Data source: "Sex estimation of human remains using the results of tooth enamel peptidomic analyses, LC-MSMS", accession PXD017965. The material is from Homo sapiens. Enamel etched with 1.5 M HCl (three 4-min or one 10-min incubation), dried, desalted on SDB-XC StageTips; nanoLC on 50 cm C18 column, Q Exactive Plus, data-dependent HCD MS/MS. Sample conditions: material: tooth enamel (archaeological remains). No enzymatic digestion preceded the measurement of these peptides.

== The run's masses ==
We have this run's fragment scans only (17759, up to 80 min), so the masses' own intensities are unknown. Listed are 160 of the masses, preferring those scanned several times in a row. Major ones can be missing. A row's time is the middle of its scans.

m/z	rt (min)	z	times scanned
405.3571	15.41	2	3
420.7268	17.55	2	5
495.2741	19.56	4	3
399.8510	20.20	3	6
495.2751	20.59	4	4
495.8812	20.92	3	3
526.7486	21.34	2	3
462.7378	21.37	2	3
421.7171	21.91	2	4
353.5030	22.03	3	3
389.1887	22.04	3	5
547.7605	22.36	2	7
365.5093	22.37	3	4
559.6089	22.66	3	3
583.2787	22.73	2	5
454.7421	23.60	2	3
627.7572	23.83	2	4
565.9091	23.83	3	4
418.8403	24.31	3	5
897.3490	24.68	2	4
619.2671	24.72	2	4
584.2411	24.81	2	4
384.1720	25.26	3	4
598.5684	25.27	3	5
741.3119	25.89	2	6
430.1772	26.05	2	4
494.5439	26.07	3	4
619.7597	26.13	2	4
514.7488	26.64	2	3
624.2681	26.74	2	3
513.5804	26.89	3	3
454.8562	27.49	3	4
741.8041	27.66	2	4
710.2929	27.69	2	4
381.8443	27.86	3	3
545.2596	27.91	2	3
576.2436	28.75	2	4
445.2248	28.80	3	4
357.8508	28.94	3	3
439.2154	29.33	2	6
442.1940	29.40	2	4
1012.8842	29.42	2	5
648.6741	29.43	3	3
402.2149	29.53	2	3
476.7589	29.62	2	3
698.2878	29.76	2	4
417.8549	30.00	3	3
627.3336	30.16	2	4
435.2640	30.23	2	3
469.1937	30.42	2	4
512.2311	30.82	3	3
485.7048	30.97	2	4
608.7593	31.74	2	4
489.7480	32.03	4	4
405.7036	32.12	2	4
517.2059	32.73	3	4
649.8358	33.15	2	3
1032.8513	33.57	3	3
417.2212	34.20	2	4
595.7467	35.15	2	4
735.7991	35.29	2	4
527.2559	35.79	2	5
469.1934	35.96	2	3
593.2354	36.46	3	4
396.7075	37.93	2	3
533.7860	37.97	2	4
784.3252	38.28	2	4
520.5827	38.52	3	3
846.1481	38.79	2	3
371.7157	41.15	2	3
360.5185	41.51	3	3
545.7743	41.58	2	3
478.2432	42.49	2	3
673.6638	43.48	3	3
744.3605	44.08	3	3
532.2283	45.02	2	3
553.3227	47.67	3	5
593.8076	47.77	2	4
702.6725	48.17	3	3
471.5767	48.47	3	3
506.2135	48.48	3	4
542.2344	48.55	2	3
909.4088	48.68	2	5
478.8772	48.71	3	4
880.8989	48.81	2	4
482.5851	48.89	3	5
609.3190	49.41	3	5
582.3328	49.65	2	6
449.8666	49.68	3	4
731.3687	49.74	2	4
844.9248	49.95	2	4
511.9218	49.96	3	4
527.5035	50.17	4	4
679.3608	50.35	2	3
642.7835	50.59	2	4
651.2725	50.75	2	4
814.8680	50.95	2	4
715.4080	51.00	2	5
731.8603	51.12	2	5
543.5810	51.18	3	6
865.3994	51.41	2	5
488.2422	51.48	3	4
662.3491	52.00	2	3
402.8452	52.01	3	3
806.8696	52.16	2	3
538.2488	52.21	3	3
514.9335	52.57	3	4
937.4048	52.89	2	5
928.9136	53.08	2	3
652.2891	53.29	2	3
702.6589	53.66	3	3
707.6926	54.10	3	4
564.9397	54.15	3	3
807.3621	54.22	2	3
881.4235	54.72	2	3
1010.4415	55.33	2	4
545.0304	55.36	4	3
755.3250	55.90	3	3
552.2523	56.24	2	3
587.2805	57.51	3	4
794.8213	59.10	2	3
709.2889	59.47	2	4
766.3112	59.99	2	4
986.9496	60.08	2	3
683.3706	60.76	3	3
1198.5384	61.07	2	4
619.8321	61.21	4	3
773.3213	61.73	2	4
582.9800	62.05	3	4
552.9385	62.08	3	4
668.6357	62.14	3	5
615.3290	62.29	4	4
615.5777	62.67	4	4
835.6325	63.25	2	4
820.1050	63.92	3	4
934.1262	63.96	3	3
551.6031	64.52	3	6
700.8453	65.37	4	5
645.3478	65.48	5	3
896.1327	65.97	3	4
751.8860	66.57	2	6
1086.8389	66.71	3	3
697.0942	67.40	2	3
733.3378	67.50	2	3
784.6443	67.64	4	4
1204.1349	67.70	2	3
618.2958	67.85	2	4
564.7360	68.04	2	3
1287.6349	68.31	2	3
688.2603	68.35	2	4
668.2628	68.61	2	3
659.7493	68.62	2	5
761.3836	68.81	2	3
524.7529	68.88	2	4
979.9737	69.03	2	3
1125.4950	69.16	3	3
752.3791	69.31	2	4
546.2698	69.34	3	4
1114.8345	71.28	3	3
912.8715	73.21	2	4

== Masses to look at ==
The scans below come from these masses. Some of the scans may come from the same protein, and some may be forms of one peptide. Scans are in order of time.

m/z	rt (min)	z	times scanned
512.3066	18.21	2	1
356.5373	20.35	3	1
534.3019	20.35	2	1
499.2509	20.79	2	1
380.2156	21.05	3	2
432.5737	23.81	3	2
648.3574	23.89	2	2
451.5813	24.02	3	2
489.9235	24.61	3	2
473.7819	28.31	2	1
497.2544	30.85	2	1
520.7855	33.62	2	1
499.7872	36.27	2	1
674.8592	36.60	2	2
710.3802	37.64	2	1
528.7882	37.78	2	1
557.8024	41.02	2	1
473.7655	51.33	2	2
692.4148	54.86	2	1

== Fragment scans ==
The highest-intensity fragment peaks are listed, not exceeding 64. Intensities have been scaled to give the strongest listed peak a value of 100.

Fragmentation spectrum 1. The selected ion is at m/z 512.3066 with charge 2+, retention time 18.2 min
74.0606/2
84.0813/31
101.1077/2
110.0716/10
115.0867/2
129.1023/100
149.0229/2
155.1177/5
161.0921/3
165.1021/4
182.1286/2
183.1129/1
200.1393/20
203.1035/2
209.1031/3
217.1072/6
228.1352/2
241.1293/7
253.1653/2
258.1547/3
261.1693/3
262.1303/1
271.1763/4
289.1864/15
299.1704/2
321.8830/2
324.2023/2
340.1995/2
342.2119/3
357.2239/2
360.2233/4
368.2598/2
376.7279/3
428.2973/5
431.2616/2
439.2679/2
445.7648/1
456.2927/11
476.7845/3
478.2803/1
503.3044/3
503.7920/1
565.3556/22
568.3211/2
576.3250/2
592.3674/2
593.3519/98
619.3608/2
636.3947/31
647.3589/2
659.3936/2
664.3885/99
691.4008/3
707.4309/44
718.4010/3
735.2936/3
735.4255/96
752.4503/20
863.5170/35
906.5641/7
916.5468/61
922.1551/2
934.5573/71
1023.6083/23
Possible identities:
#1 TRVVHAAKAA 99%
Annotation: 161.09 -> y2; 289.19 -> y3; 360.22 -> y4; 431.26 -> y5; 568.32 -> y6; 258.15 -> b2; 357.22 -> b3; 456.29 -> b4; 593.35 -> b5; 664.39 -> b6; 735.43 -> b7; 863.52 -> b8; 934.56 -> b9; 271.18 -> y3-H2O; 342.21 -> y4-H2O; 241.13 -> b2-NH3; 340.20 -> b3-NH3; 439.27 -> b4-NH3; 576.33 -> b5-NH3; 647.36 -> b6-NH3; 718.40 -> b7-NH3; 916.55 -> b9-H2O; 74.06 -> a1; 428.30 -> a4; 565.36 -> a5; 636.39 -> a6; 707.43 -> a7; 906.56 -> a9; 503.30 -> precursor-H2O 2+; 503.79 -> precursor-NH3 2+; 1023.61 -> precursor; 200.14 -> int. AK; 209.10 -> int. HA; 84.08 -> imm. K-NH3; 101.11 -> imm. K; 110.07 -> imm. H

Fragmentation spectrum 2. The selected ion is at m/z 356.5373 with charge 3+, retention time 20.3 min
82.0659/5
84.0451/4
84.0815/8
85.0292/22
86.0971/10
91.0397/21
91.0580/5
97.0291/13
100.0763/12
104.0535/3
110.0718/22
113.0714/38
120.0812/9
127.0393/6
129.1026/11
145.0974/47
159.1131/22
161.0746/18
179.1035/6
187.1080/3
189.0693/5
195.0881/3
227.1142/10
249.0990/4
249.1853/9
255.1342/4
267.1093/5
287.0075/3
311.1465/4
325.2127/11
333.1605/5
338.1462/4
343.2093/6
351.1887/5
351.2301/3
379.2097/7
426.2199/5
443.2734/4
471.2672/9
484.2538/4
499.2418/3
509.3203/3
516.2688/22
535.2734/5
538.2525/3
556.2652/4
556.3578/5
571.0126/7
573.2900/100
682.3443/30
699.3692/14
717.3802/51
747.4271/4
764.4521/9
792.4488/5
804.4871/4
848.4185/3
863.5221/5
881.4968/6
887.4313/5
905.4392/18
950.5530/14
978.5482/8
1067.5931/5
Possible identities:
#1 SVRQLKEHA 90%
Annotation: 227.11 -> y2; 484.25 -> y4; 881.50 -> y7; 187.11 -> b2; 343.21 -> b3; 471.27 -> b4; 978.55 -> b8; 338.15 -> y3-H2O; 159.11 -> a2; 443.27 -> a4; 950.55 -> a8; 1067.59 -> precursor; 84.05 -> imm. E-H2O; 84.08 -> imm. K-NH3; 86.10 -> imm. L/I; 110.07 -> imm. H

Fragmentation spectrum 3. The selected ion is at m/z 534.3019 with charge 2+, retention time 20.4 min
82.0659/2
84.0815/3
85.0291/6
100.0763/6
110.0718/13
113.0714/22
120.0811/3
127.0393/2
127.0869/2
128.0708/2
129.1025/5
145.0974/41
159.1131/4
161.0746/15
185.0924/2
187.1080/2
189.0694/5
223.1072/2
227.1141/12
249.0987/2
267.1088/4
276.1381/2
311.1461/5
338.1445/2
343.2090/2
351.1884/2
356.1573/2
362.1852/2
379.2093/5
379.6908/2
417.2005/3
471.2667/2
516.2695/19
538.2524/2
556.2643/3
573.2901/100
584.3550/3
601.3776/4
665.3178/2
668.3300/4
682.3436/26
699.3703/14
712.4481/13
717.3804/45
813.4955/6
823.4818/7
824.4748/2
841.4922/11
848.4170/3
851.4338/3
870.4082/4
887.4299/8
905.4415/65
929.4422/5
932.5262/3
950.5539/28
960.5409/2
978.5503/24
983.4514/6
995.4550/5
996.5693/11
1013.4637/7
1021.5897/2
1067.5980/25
The same neutral mass as scan 2, at another charge and at about the same time. Recurring here: that scan's b2, b3, b4, b8 and y2.
Possible identities:
#1 SVRQLKEHA 99%
Annotation: 227.11 -> y2; 356.16 -> y3; 187.11 -> b2; 343.21 -> b3; 471.27 -> b4; 584.36 -> b5; 712.45 -> b6; 841.49 -> b7; 978.55 -> b8; 338.14 -> y3-H2O; 823.48 -> b7-H2O; 960.54 -> b8-H2O; 159.11 -> a2; 813.50 -> a7; 950.55 -> a8; 1067.60 -> precursor; 84.08 -> imm. K-NH3; 110.07 -> imm. H

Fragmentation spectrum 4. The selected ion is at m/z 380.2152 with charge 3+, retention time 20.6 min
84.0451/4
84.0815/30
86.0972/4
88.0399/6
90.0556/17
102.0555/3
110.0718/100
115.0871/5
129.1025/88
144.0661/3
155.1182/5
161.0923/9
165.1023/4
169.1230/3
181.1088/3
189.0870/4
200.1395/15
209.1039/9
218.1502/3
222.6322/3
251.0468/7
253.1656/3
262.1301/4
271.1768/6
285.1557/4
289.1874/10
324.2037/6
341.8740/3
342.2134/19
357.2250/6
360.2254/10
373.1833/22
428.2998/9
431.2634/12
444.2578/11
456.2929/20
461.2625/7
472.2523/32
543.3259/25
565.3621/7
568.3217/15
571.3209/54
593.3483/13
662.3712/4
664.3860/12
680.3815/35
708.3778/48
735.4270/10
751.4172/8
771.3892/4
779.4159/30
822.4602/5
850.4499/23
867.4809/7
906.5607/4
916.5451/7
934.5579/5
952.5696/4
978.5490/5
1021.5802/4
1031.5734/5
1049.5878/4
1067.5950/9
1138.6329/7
Compared with scan 1, this peptide measures about 115.03 Da heavier. The peaks in common include that scan's y2, y3, y4, y5 and y6. Moved by the same mass: scan 1's b2 to 373.18 (b3 here), b3 to 472.25 (b4 here), b4 to 571.32 (b5 here), b5 to 708.38 (b6 here), b6 to 779.42 (b7 here).
Possible identities:
#1 DTRVVHAAKAA 99%
Annotation: 90.06 -> y1; 161.09 -> y2; 289.19 -> y3; 360.23 -> y4; 431.26 -> y5; 568.32 -> y6; 341.87 -> y10 3+; 373.18 -> b3; 472.25 -> b4; 571.32 -> b5; 708.38 -> b6; 779.42 -> b7; 850.45 -> b8; 978.55 -> b9; 1049.59 -> b10; 271.18 -> y3-H2O; 342.21 -> y4-H2O; 1031.57 -> b10-H2O; 88.04 -> a1; 189.09 -> a2; 444.26 -> a4; 543.33 -> a5; 680.38 -> a6; 751.42 -> a7; 822.46 -> a8; 1138.63 -> precursor; 181.11 -> int. HA-CO; 200.14 -> int. AK; 209.10 -> int. HA; 357.23 -> int. TRV; 456.29 -> int. TRVV; 84.08 -> imm. K-NH3; 110.07 -> imm. H

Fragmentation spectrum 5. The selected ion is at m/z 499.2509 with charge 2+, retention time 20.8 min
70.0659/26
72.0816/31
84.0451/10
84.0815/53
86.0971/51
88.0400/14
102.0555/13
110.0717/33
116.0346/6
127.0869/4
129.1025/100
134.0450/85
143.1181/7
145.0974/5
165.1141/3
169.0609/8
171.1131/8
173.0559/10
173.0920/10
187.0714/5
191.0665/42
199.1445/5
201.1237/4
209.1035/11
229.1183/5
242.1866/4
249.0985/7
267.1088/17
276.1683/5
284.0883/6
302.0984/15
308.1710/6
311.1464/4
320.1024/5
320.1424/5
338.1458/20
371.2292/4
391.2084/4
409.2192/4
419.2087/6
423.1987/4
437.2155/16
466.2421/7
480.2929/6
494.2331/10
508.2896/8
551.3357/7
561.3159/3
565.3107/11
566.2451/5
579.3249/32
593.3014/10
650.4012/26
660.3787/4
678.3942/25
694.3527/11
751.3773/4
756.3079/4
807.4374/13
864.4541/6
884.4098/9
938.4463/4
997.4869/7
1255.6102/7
Possible identities:
#1 LKEHAVEGD 99%
Annotation: 134.05 -> y1; 191.07 -> y2; 884.41 -> y8; 242.19 -> b2; 371.23 -> b3; 508.29 -> b4; 579.32 -> b5; 678.39 -> b6; 807.44 -> b7; 864.45 -> b8; 116.03 -> y1-H2O; 173.06 -> y2-H2O; 302.10 -> y3-H2O; 561.32 -> b5-H2O; 660.38 -> b6-H2O; 480.29 -> a4; 650.40 -> a6; 143.12 -> int. AV-CO; 169.06 -> int. EG-H2O; 171.11 -> int. AV; 187.07 -> int. EG; 201.12 -> int. VE-CO; 209.10 -> int. HA; 229.12 -> int. VE; 249.10 -> int. EH-H2O; 267.11 -> int. EH; 308.17 -> int. HAV; 338.15 -> int. EHA; 437.22 -> int. EHAV; 466.24 -> int. KEHA; 72.08 -> imm. V; 84.05 -> imm. E-H2O; 84.08 -> imm. K-NH3; 86.10 -> imm. L/I; 88.04 -> imm. D; 102.06 -> imm. E; 110.07 -> imm. H

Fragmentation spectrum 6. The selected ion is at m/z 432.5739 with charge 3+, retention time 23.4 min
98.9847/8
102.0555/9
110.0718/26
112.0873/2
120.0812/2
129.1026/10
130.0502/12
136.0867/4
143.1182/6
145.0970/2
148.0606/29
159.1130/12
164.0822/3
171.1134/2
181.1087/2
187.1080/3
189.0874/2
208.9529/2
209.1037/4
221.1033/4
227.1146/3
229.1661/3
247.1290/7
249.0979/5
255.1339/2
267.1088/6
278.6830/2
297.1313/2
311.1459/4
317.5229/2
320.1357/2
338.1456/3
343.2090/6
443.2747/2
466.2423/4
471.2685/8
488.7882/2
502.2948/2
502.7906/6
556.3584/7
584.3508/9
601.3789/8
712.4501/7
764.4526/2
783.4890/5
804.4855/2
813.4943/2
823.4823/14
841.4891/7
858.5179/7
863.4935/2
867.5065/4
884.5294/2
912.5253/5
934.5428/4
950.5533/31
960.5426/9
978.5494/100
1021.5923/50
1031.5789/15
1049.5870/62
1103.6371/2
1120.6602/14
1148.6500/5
Against scan 2, this peptide measures about 228.11 Da heavier. Recurring here: scan 2's b2, b3, b4 and b8.
Possible identities:
#1 SVRQLKEHAVE 99%
Annotation: 148.06 -> y1; 247.13 -> y2; 187.11 -> b2; 343.21 -> b3; 471.27 -> b4; 584.35 -> b5; 712.45 -> b6; 841.49 -> b7; 978.55 -> b8; 1049.59 -> b9; 1148.65 -> b10; 130.05 -> y1-H2O; 823.48 -> b7-H2O; 960.54 -> b8-H2O; 1031.58 -> b9-H2O; 159.11 -> a2; 443.27 -> a4; 556.36 -> a5; 813.49 -> a7; 950.55 -> a8; 1021.59 -> a9; 1120.66 -> a10; 143.12 -> int. AV-CO; 171.11 -> int. AV; 181.11 -> int. HA-CO; 209.10 -> int. HA; 249.10 -> int. EH-H2O; 267.11 -> int. EH; 320.14 -> int. EHA-H2O; 338.15 -> int. EHA; 466.24 -> int. KEHA; 102.06 -> imm. E; 110.07 -> imm. H; 112.09 -> imm. R-NH3

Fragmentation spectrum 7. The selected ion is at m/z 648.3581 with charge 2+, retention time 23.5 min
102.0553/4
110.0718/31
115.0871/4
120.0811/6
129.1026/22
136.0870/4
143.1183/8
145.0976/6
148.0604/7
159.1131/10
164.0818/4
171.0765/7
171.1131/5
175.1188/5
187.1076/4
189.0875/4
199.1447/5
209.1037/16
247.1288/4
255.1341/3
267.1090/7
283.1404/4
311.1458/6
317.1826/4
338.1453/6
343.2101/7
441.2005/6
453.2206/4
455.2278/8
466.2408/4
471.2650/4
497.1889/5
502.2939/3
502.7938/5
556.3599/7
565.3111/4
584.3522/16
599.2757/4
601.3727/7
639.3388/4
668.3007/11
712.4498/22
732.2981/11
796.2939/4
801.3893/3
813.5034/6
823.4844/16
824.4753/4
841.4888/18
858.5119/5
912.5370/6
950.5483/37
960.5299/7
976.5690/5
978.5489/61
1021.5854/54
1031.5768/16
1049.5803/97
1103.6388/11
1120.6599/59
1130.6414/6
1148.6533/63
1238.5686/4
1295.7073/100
The same neutral mass as scan 6, in a different charge state and at about the same time. Shared peaks include that scan's b5, b6, b7, b8, b9, b10, y1 and y2.
Possible identities:
#1 SVRQLKEHAVE 99%
Annotation: 148.06 -> y1; 247.13 -> y2; 455.23 -> y4; 187.11 -> b2; 343.21 -> b3; 471.27 -> b4; 584.35 -> b5; 712.45 -> b6; 841.49 -> b7; 978.55 -> b8; 1049.58 -> b9; 1148.65 -> b10; 823.48 -> b7-H2O; 960.53 -> b8-H2O; 1031.58 -> b9-H2O; 1130.64 -> b10-H2O; 159.11 -> a2; 556.36 -> a5; 950.55 -> a8; 1021.59 -> a9; 1120.66 -> a10; 1295.71 -> precursor; 143.12 -> int. AV-CO; 171.11 -> int. AV; 209.10 -> int. HA; 267.11 -> int. EH; 338.15 -> int. EHA; 466.24 -> int. KEHA; 102.06 -> imm. E; 110.07 -> imm. H

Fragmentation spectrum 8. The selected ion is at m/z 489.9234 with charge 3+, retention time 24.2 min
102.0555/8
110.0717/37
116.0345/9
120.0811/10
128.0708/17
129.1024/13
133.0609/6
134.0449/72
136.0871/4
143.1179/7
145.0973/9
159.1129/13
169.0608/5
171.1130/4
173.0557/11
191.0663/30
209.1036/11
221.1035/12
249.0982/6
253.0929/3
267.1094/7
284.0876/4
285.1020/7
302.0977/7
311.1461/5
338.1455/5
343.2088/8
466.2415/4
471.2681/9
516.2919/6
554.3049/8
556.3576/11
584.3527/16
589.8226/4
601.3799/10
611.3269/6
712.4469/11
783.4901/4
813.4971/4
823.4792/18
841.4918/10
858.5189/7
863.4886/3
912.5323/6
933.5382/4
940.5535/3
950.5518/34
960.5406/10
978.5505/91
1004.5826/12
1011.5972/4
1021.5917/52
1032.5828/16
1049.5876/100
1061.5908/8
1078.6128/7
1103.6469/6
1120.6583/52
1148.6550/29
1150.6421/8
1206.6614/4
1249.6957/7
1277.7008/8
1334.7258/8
Against scan 7, the neutral mass is about 172.05 Da heavier. The peaks in common include that scan's b3, b4, b5, b6, b7, b8, b9 and b10.
Possible identities:
#1 SVRQLKEHAVEGD 99%
Annotation: 134.04 -> y1; 191.07 -> y2; 343.21 -> b3; 471.27 -> b4; 584.35 -> b5; 712.45 -> b6; 841.49 -> b7; 978.55 -> b8; 1049.59 -> b9; 1148.66 -> b10; 1277.70 -> b11; 1334.73 -> b12; 116.03 -> y1-H2O; 173.06 -> y2-H2O; 302.10 -> y3-H2O; 823.48 -> b7-H2O; 960.54 -> b8-H2O; 516.29 -> b9-H2O 2+; 159.11 -> a2; 556.36 -> a5; 813.50 -> a7; 950.55 -> a8; 1021.59 -> a9; 1120.66 -> a10; 1249.70 -> a11; 143.12 -> int. AV-CO; 171.11 -> int. AV; 209.10 -> int. HA; 249.10 -> int. EH-H2O; 267.11 -> int. EH; 338.15 -> int. EHA; 466.24 -> int. KEHA; 102.06 -> imm. E; 110.07 -> imm. H

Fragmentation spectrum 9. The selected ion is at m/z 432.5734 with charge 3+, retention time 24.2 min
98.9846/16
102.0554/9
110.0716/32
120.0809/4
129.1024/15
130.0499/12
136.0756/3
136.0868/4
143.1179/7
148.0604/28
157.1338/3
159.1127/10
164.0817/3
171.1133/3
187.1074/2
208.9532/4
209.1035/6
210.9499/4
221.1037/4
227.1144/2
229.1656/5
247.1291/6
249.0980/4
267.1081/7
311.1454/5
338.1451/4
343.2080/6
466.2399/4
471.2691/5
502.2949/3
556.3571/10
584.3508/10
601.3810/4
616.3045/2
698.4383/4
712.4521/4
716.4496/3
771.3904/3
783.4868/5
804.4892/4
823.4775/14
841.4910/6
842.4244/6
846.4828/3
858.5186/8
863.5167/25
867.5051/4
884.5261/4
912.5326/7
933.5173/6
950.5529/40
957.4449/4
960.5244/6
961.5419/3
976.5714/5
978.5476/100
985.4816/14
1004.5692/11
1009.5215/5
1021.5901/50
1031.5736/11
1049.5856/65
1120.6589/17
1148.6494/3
The same precursor as scan 6. Recurring here: that scan's b5, b6, b7, b8, b9, b10, y1 and y2.
Possible identities:
#1 SVRQLKEHAVE 99%
Annotation: 148.06 -> y1; 247.13 -> y2; 187.11 -> b2; 343.21 -> b3; 471.27 -> b4; 584.35 -> b5; 712.45 -> b6; 841.49 -> b7; 978.55 -> b8; 1049.59 -> b9; 1148.65 -> b10; 130.05 -> y1-H2O; 823.48 -> b7-H2O; 1031.57 -> b9-H2O; 159.11 -> a2; 556.36 -> a5; 950.55 -> a8; 1021.59 -> a9; 1120.66 -> a10; 143.12 -> int. AV-CO; 171.11 -> int. AV; 209.10 -> int. HA; 249.10 -> int. EH-H2O; 267.11 -> int. EH; 338.15 -> int. EHA; 466.24 -> int. KEHA; 102.06 -> imm. E; 110.07 -> imm. H

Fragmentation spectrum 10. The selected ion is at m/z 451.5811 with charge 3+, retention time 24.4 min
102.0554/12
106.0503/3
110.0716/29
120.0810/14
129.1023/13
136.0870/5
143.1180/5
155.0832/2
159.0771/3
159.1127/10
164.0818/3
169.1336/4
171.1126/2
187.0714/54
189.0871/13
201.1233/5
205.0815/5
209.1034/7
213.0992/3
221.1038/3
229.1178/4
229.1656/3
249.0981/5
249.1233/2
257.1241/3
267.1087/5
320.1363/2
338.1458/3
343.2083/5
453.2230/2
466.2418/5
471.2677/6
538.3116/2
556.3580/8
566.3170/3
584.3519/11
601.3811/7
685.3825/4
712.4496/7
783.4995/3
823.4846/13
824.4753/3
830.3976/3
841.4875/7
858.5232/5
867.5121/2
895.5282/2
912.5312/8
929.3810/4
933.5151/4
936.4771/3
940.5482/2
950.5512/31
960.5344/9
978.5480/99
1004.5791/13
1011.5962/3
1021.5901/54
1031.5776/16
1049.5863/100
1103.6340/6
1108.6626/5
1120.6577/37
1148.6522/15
Against scan 7, this peptide measures about 57.02 Da heavier. The peaks in common include that scan's b3, b4, b5, b6, b7, b8, b9 and b10. Shifted by that mass: that scan's y1 to 205.08 (y2 here).
Possible identities:
#1 SVRQLKEHAVEG 99%
Annotation: 205.08 -> y2; 343.21 -> b3; 471.27 -> b4; 584.35 -> b5; 712.45 -> b6; 841.49 -> b7; 978.55 -> b8; 1049.59 -> b9; 1148.65 -> b10; 187.07 -> y2-H2O; 823.48 -> b7-H2O; 960.53 -> b8-H2O; 1031.58 -> b9-H2O; 566.32 -> b10-NH3 2+; 159.11 -> a2; 556.36 -> a5; 950.55 -> a8; 1021.59 -> a9; 1120.66 -> a10; 143.12 -> int. AV-CO; 171.11 -> int. AV; 201.12 -> int. VE-CO; 209.10 -> int. HA; 229.12 -> int. VE; 249.10 -> int. EH-H2O; 267.11 -> int. EH; 320.14 -> int. EHA-H2O; 338.15 -> int. EHA; 466.24 -> int. KEHA; 102.06 -> imm. E; 110.07 -> imm. H

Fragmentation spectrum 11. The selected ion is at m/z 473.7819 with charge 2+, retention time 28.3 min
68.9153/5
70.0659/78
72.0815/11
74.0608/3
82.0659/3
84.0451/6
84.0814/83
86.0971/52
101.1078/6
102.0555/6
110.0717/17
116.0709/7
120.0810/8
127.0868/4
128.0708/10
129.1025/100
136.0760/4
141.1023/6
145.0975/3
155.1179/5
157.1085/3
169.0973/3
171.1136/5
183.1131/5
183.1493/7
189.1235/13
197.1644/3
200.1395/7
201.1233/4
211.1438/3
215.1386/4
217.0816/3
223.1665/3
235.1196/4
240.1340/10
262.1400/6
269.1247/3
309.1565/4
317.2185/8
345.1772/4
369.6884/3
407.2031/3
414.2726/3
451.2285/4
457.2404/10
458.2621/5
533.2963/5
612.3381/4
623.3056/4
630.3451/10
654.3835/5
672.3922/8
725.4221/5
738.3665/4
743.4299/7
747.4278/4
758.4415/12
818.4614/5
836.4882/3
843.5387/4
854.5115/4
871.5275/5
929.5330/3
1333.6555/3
Possible identities:
#1 KATLSEKLG 99%
Annotation: 189.12 -> y2; 317.22 -> y3; 533.30 -> y5; 747.43 -> y7; 818.46 -> y8; 200.14 -> b2; 414.27 -> b4; 630.35 -> b6; 758.44 -> b7; 871.53 -> b8; 171.11 -> y2-H2O; 183.11 -> b2-NH3; 612.34 -> b6-H2O; 101.11 -> a1; 345.18 -> int. SEK; 458.26 -> int. LSEK; 74.06 -> imm. T; 84.05 -> imm. E-H2O; 84.08 -> imm. K-NH3; 86.10 -> imm. L/I; 102.06 -> imm. E

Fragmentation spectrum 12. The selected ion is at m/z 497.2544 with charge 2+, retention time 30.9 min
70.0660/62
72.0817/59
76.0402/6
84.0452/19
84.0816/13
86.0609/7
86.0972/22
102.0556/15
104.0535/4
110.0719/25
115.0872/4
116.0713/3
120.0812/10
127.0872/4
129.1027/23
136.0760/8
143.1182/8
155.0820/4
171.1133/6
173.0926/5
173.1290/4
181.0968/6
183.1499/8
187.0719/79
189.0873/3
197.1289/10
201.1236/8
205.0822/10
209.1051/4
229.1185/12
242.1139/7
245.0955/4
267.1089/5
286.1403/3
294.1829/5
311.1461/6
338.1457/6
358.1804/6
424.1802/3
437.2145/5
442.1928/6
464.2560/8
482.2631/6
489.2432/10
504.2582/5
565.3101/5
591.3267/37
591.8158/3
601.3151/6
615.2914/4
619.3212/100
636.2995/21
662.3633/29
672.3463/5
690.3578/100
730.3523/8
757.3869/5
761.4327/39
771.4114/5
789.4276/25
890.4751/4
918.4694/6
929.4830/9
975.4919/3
Against scan 10, this peptide measures about 359.23 Da lighter. The peaks in common include that scan's y2. Moved by the same mass: that scan's b7 to 482.26 (b4 here), b8 to 619.32 (b5 here), b9 to 690.36 (b6 here), b10 to 789.43 (b7 here).
Possible identities:
#1 [Gln->pyro-Glu]-QLKEHAVEG 99%
Annotation: 76.04 -> y1; 205.08 -> y2; 482.26 -> b4; 619.32 -> b5; 690.36 -> b6; 789.43 -> b7; 918.47 -> b8; 187.07 -> y2-H2O; 286.14 -> y3-H2O; 464.26 -> b4-H2O; 601.32 -> b5-H2O; 672.35 -> b6-H2O; 771.41 -> b7-H2O; 84.05 -> a1; 197.13 -> a2; 591.33 -> a5; 662.36 -> a6; 761.43 -> a7; 890.48 -> a8; 143.12 -> int. AV-CO; 171.11 -> int. AV; 201.12 -> int. VE-CO; 209.11 -> int. HA; 229.12 -> int. VE; 267.11 -> int. EH; 338.15 -> int. EHA; 437.21 -> int. EHAV; 72.08 -> imm. V; 84.08 -> imm. K-NH3; 86.10 -> imm. L/I; 102.06 -> imm. E; 110.07 -> imm. H

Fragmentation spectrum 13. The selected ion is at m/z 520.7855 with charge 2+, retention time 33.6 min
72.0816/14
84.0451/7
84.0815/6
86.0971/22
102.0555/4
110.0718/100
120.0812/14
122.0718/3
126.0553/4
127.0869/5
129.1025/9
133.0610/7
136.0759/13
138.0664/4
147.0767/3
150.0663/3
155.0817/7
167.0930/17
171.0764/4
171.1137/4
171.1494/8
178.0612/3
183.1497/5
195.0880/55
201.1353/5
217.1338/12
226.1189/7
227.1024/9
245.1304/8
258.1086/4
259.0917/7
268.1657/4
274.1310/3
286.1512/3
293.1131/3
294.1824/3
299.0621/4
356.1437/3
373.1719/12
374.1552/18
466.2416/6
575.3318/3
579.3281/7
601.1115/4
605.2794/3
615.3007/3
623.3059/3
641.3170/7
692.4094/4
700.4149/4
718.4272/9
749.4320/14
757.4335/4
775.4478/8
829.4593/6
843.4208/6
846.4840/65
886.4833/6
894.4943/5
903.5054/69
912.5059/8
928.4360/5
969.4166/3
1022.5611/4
Possible identities:
#1 HGPGLIYRQ 99%
Annotation: 147.08 -> y1; 466.24 -> y3; 579.33 -> y4; 692.41 -> y5; 749.43 -> y6; 846.48 -> y7; 903.51 -> y8; 195.09 -> b2; 575.33 -> b6; 894.49 -> b8; 286.15 -> y2-NH3; 829.46 -> y7-NH3; 886.48 -> y8-NH3; 274.13 -> b3-H2O; 167.09 -> a2; 127.09 -> int. GP-CO; 155.08 -> int. GP; 171.11 -> int. GL; 268.17 -> int. PGL; 700.41 -> int. PGLIYR; 84.05 -> imm. Q-NH3; 86.10 -> imm. L/I; 110.07 -> imm. H; 136.08 -> imm. Y

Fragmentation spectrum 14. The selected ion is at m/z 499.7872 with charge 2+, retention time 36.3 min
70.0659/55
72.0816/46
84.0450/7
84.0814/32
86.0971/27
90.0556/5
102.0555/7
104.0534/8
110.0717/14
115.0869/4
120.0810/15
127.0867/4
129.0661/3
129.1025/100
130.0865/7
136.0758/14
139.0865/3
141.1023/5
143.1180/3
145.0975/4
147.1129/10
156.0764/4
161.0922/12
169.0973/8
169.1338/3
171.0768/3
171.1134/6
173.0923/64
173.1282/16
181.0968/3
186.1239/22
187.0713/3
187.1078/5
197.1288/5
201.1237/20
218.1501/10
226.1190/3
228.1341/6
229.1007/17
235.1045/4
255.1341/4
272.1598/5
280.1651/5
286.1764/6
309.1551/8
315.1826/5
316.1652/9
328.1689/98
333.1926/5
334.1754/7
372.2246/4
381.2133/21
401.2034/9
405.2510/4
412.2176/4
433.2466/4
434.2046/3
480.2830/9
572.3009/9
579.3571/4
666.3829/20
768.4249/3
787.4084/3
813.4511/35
Possible identities:
#1 GKFSVVYAK 99%
Annotation: 147.11 -> y1; 218.15 -> y2; 381.21 -> y3; 480.28 -> y4; 666.38 -> y6; 813.45 -> y7; 186.12 -> b2; 333.19 -> b3; 129.10 -> y1-H2O; 130.09 -> y1-NH3; 201.12 -> y2-NH3; 169.10 -> b2-NH3; 315.18 -> b3-H2O; 316.17 -> b3-NH3; 286.18 -> int. SVV; 334.18 -> int. FSV; 433.25 -> int. FSVV; 72.08 -> imm. V; 84.08 -> imm. K-NH3; 120.08 -> imm. F; 136.08 -> imm. Y

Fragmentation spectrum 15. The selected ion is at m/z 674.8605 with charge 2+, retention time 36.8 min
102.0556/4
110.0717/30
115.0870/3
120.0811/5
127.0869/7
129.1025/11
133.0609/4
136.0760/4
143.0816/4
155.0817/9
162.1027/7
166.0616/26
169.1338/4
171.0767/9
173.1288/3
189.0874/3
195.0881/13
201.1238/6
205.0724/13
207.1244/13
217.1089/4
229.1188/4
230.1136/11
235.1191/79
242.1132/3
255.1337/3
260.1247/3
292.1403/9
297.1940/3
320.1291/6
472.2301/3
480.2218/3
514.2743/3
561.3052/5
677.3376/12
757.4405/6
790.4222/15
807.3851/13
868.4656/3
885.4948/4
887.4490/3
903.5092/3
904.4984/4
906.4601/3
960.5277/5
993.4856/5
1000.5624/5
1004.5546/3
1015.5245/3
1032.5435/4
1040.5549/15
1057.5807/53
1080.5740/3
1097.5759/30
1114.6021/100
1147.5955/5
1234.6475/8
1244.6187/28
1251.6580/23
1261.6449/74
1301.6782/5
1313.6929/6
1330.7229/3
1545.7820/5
Possible identities:
#1 PHGPGLIYRQPN 99%
Annotation: 133.06 -> y1; 230.11 -> y2; 514.27 -> y4; 677.34 -> y5; 790.42 -> y6; 903.51 -> y7; 960.53 -> y8; 1057.58 -> y9; 1114.60 -> y10; 1251.66 -> y11; 235.12 -> b2; 292.14 -> b3; 1040.55 -> y9-NH3; 1097.58 -> y10-NH3; 217.11 -> b2-H2O; 207.12 -> a2; 127.09 -> int. GP-CO; 155.08 -> int. GP; 195.09 -> int. HG; 110.07 -> imm. H; 136.08 -> imm. Y

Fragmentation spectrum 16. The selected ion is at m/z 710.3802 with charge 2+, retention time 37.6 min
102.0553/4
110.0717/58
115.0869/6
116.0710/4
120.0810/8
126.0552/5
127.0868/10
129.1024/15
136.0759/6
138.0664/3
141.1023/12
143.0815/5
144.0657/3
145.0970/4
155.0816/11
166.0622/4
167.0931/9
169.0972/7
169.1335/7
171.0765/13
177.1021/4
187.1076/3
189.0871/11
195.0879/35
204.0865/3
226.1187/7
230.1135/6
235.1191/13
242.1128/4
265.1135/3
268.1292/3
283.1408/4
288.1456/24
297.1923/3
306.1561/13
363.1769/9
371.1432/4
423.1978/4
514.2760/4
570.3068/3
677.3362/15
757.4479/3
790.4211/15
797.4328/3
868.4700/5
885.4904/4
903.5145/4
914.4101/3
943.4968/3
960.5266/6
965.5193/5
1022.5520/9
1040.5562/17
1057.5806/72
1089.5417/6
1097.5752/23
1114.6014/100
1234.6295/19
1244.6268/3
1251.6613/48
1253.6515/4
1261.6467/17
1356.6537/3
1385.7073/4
Relative to scan 15, this peptide measures about 71.04 Da heavier. Shared peaks include that scan's y2, y4, y5, y6, y8, y9, y10 and y11. Moved by the same mass: scan 15's b2 to 306.16 (b3 here), b3 to 363.18 (b4 here).
Possible identities:
#1 APHGPGLIYRQPN 99%
Annotation: 230.11 -> y2; 514.28 -> y4; 677.34 -> y5; 790.42 -> y6; 960.53 -> y8; 1057.58 -> y9; 1114.60 -> y10; 1251.66 -> y11; 169.10 -> b2; 306.16 -> b3; 363.18 -> b4; 943.50 -> y8-NH3; 1040.56 -> y9-NH3; 1097.58 -> y10-NH3; 1234.63 -> y11-NH3; 288.15 -> b3-H2O; 141.10 -> a2; 127.09 -> int. GP-CO; 155.08 -> int. GP; 167.09 -> int. HG-CO; 195.09 -> int. HG; 226.12 -> int. QP; 235.12 -> int. PH; 110.07 -> imm. H; 136.08 -> imm. Y

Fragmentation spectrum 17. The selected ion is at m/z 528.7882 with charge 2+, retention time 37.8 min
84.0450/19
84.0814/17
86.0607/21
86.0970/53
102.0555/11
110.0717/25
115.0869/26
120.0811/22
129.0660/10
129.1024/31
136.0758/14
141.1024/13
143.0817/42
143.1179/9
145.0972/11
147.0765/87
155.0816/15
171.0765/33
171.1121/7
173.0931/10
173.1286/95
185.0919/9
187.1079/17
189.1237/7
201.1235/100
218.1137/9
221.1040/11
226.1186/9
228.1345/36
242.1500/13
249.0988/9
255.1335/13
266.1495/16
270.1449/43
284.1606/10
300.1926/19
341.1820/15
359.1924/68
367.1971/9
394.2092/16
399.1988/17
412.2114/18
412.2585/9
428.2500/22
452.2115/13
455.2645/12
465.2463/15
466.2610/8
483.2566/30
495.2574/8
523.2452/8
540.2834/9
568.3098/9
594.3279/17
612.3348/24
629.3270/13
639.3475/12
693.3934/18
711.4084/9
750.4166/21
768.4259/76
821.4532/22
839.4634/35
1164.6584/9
Possible identities:
#1 TVVQPSVGAAAG 99%
Annotation: 147.08 -> y2; 218.11 -> y3; 629.33 -> y8; 201.12 -> b2; 300.19 -> b3; 428.25 -> b4; 612.33 -> b6; 711.41 -> b7; 768.43 -> b8; 839.46 -> b9; 129.07 -> y2-H2O; 594.33 -> b6-H2O; 693.39 -> b7-H2O; 750.42 -> b8-H2O; 821.45 -> b9-H2O; 173.13 -> a2; 228.13 -> int. VGA; 266.15 -> int. PSV-H2O; 284.16 -> int. PSV; 341.18 -> int. PSVG; 483.26 -> int. PSVGAA; 84.05 -> imm. Q-NH3

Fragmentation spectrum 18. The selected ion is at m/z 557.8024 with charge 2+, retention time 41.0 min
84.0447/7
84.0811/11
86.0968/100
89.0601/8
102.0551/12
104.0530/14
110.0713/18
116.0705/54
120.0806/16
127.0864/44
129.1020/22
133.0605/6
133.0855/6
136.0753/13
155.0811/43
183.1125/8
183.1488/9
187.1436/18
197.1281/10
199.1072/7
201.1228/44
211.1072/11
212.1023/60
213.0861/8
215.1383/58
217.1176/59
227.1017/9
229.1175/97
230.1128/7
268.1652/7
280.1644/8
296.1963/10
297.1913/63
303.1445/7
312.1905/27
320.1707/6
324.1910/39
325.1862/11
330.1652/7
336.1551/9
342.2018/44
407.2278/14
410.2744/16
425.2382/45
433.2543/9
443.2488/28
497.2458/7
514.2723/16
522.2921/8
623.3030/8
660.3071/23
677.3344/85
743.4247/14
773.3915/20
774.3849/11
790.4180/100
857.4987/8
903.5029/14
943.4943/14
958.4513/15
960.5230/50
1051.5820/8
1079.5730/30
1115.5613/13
Compared with scan 15, this peptide measures about 234.12 Da lighter. Shared peaks include scan 15's y1, y2, y4, y5, y6, y7 and y8.
Possible identities:
#1 GPGLIYRQPN 99%
Annotation: 133.06 -> y1; 230.11 -> y2; 514.27 -> y4; 677.33 -> y5; 790.42 -> y6; 903.50 -> y7; 960.52 -> y8; 155.08 -> b2; 212.10 -> b3; 325.19 -> b4; 443.25 -> b8 2+; 213.09 -> y2-NH3; 497.25 -> y4-NH3; 660.31 -> y5-NH3; 773.39 -> y6-NH3; 943.49 -> y8-NH3; 127.09 -> a2; 297.19 -> a4; 268.17 -> int. PGL; 320.17 -> int. YR; 433.25 -> int. IYR; 84.04 -> imm. Q-NH3; 86.10 -> imm. L/I; 136.08 -> imm. Y

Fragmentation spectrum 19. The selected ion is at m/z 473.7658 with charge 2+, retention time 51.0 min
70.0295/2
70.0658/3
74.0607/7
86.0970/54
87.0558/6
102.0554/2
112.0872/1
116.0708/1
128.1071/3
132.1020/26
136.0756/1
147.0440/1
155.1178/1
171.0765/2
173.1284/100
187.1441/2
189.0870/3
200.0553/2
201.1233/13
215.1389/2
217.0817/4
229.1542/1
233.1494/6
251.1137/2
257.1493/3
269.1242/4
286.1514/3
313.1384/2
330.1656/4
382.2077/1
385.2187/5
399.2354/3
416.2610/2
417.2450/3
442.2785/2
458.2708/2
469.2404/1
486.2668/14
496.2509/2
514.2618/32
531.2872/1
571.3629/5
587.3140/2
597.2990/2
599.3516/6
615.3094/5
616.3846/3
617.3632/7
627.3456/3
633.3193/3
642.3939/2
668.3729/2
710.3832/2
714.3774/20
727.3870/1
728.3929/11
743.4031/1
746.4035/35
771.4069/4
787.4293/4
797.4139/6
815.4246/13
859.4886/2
Possible identities: no confident match

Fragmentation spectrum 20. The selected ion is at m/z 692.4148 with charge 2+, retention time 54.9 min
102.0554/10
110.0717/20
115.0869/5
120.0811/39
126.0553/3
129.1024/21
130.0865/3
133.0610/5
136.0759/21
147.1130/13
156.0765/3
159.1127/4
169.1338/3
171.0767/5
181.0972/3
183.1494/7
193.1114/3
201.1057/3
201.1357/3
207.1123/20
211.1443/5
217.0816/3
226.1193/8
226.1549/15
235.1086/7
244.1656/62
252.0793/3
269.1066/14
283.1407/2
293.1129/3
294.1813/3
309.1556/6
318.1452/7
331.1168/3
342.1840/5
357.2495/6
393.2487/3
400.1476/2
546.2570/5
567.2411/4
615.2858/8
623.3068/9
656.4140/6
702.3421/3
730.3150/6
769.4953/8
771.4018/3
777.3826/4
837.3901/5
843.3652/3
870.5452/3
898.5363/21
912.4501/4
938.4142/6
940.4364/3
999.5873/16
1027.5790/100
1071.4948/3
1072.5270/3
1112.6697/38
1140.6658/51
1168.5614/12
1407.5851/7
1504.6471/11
Possible identities:
#1 SVSRIIIEELPK 99%
Annotation: 147.11 -> y1; 244.17 -> y2; 357.25 -> y3; 656.41 -> b6; 769.50 -> b7; 898.54 -> b8; 1027.58 -> b9; 1140.67 -> b10; 129.10 -> y1-H2O; 130.09 -> y1-NH3; 226.15 -> y2-H2O; 159.11 -> a2; 870.55 -> a8; 999.59 -> a9; 1112.67 -> a10; 102.06 -> imm. E

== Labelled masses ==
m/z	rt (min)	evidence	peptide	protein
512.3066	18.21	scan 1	TRVVHAAKAA	AHSG
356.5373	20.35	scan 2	SVRQLKEHA	AHSG
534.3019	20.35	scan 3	SVRQLKEHA	AHSG
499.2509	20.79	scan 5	LKEHAVEGD	AHSG
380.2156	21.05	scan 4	DTRVVHAAKAA	AHSG
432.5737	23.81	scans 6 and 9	SVRQLKEHAVE	AHSG
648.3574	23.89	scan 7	SVRQLKEHAVE	AHSG
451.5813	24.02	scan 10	SVRQLKEHAVEG	AHSG
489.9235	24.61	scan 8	SVRQLKEHAVEGD	AHSG
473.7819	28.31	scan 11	KATLSEKLG	AHSG
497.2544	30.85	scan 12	[Gln->pyro-Glu]-QLKEHAVEG	AHSG
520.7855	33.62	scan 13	HGPGLIYRQ	AHSG
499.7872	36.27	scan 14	GKFSVVYAK	AHSG
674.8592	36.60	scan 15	PHGPGLIYRQPN	AHSG
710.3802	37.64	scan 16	APHGPGLIYRQPN	AHSG
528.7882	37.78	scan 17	TVVQPSVGAAAG	AHSG
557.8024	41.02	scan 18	GPGLIYRQPN	AHSG
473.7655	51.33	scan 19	unknown	-
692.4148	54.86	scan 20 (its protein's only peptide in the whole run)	SVSRIIIEELPK	CTHRC1 (rests on one peptide)

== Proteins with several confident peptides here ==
- Scans 1, 2, 3, 4, 5, 6, 7, 8, 9, 10, 11, 12, 13, 14, 15, 16, 17 and 18: 15 peptides of Alpha-2-HS-glycoprotein (AHSG, P02765). These scans cover residues 19-31, 101-113, 123-131, 157-167, 231-239 and 341-352 of its 367 residues.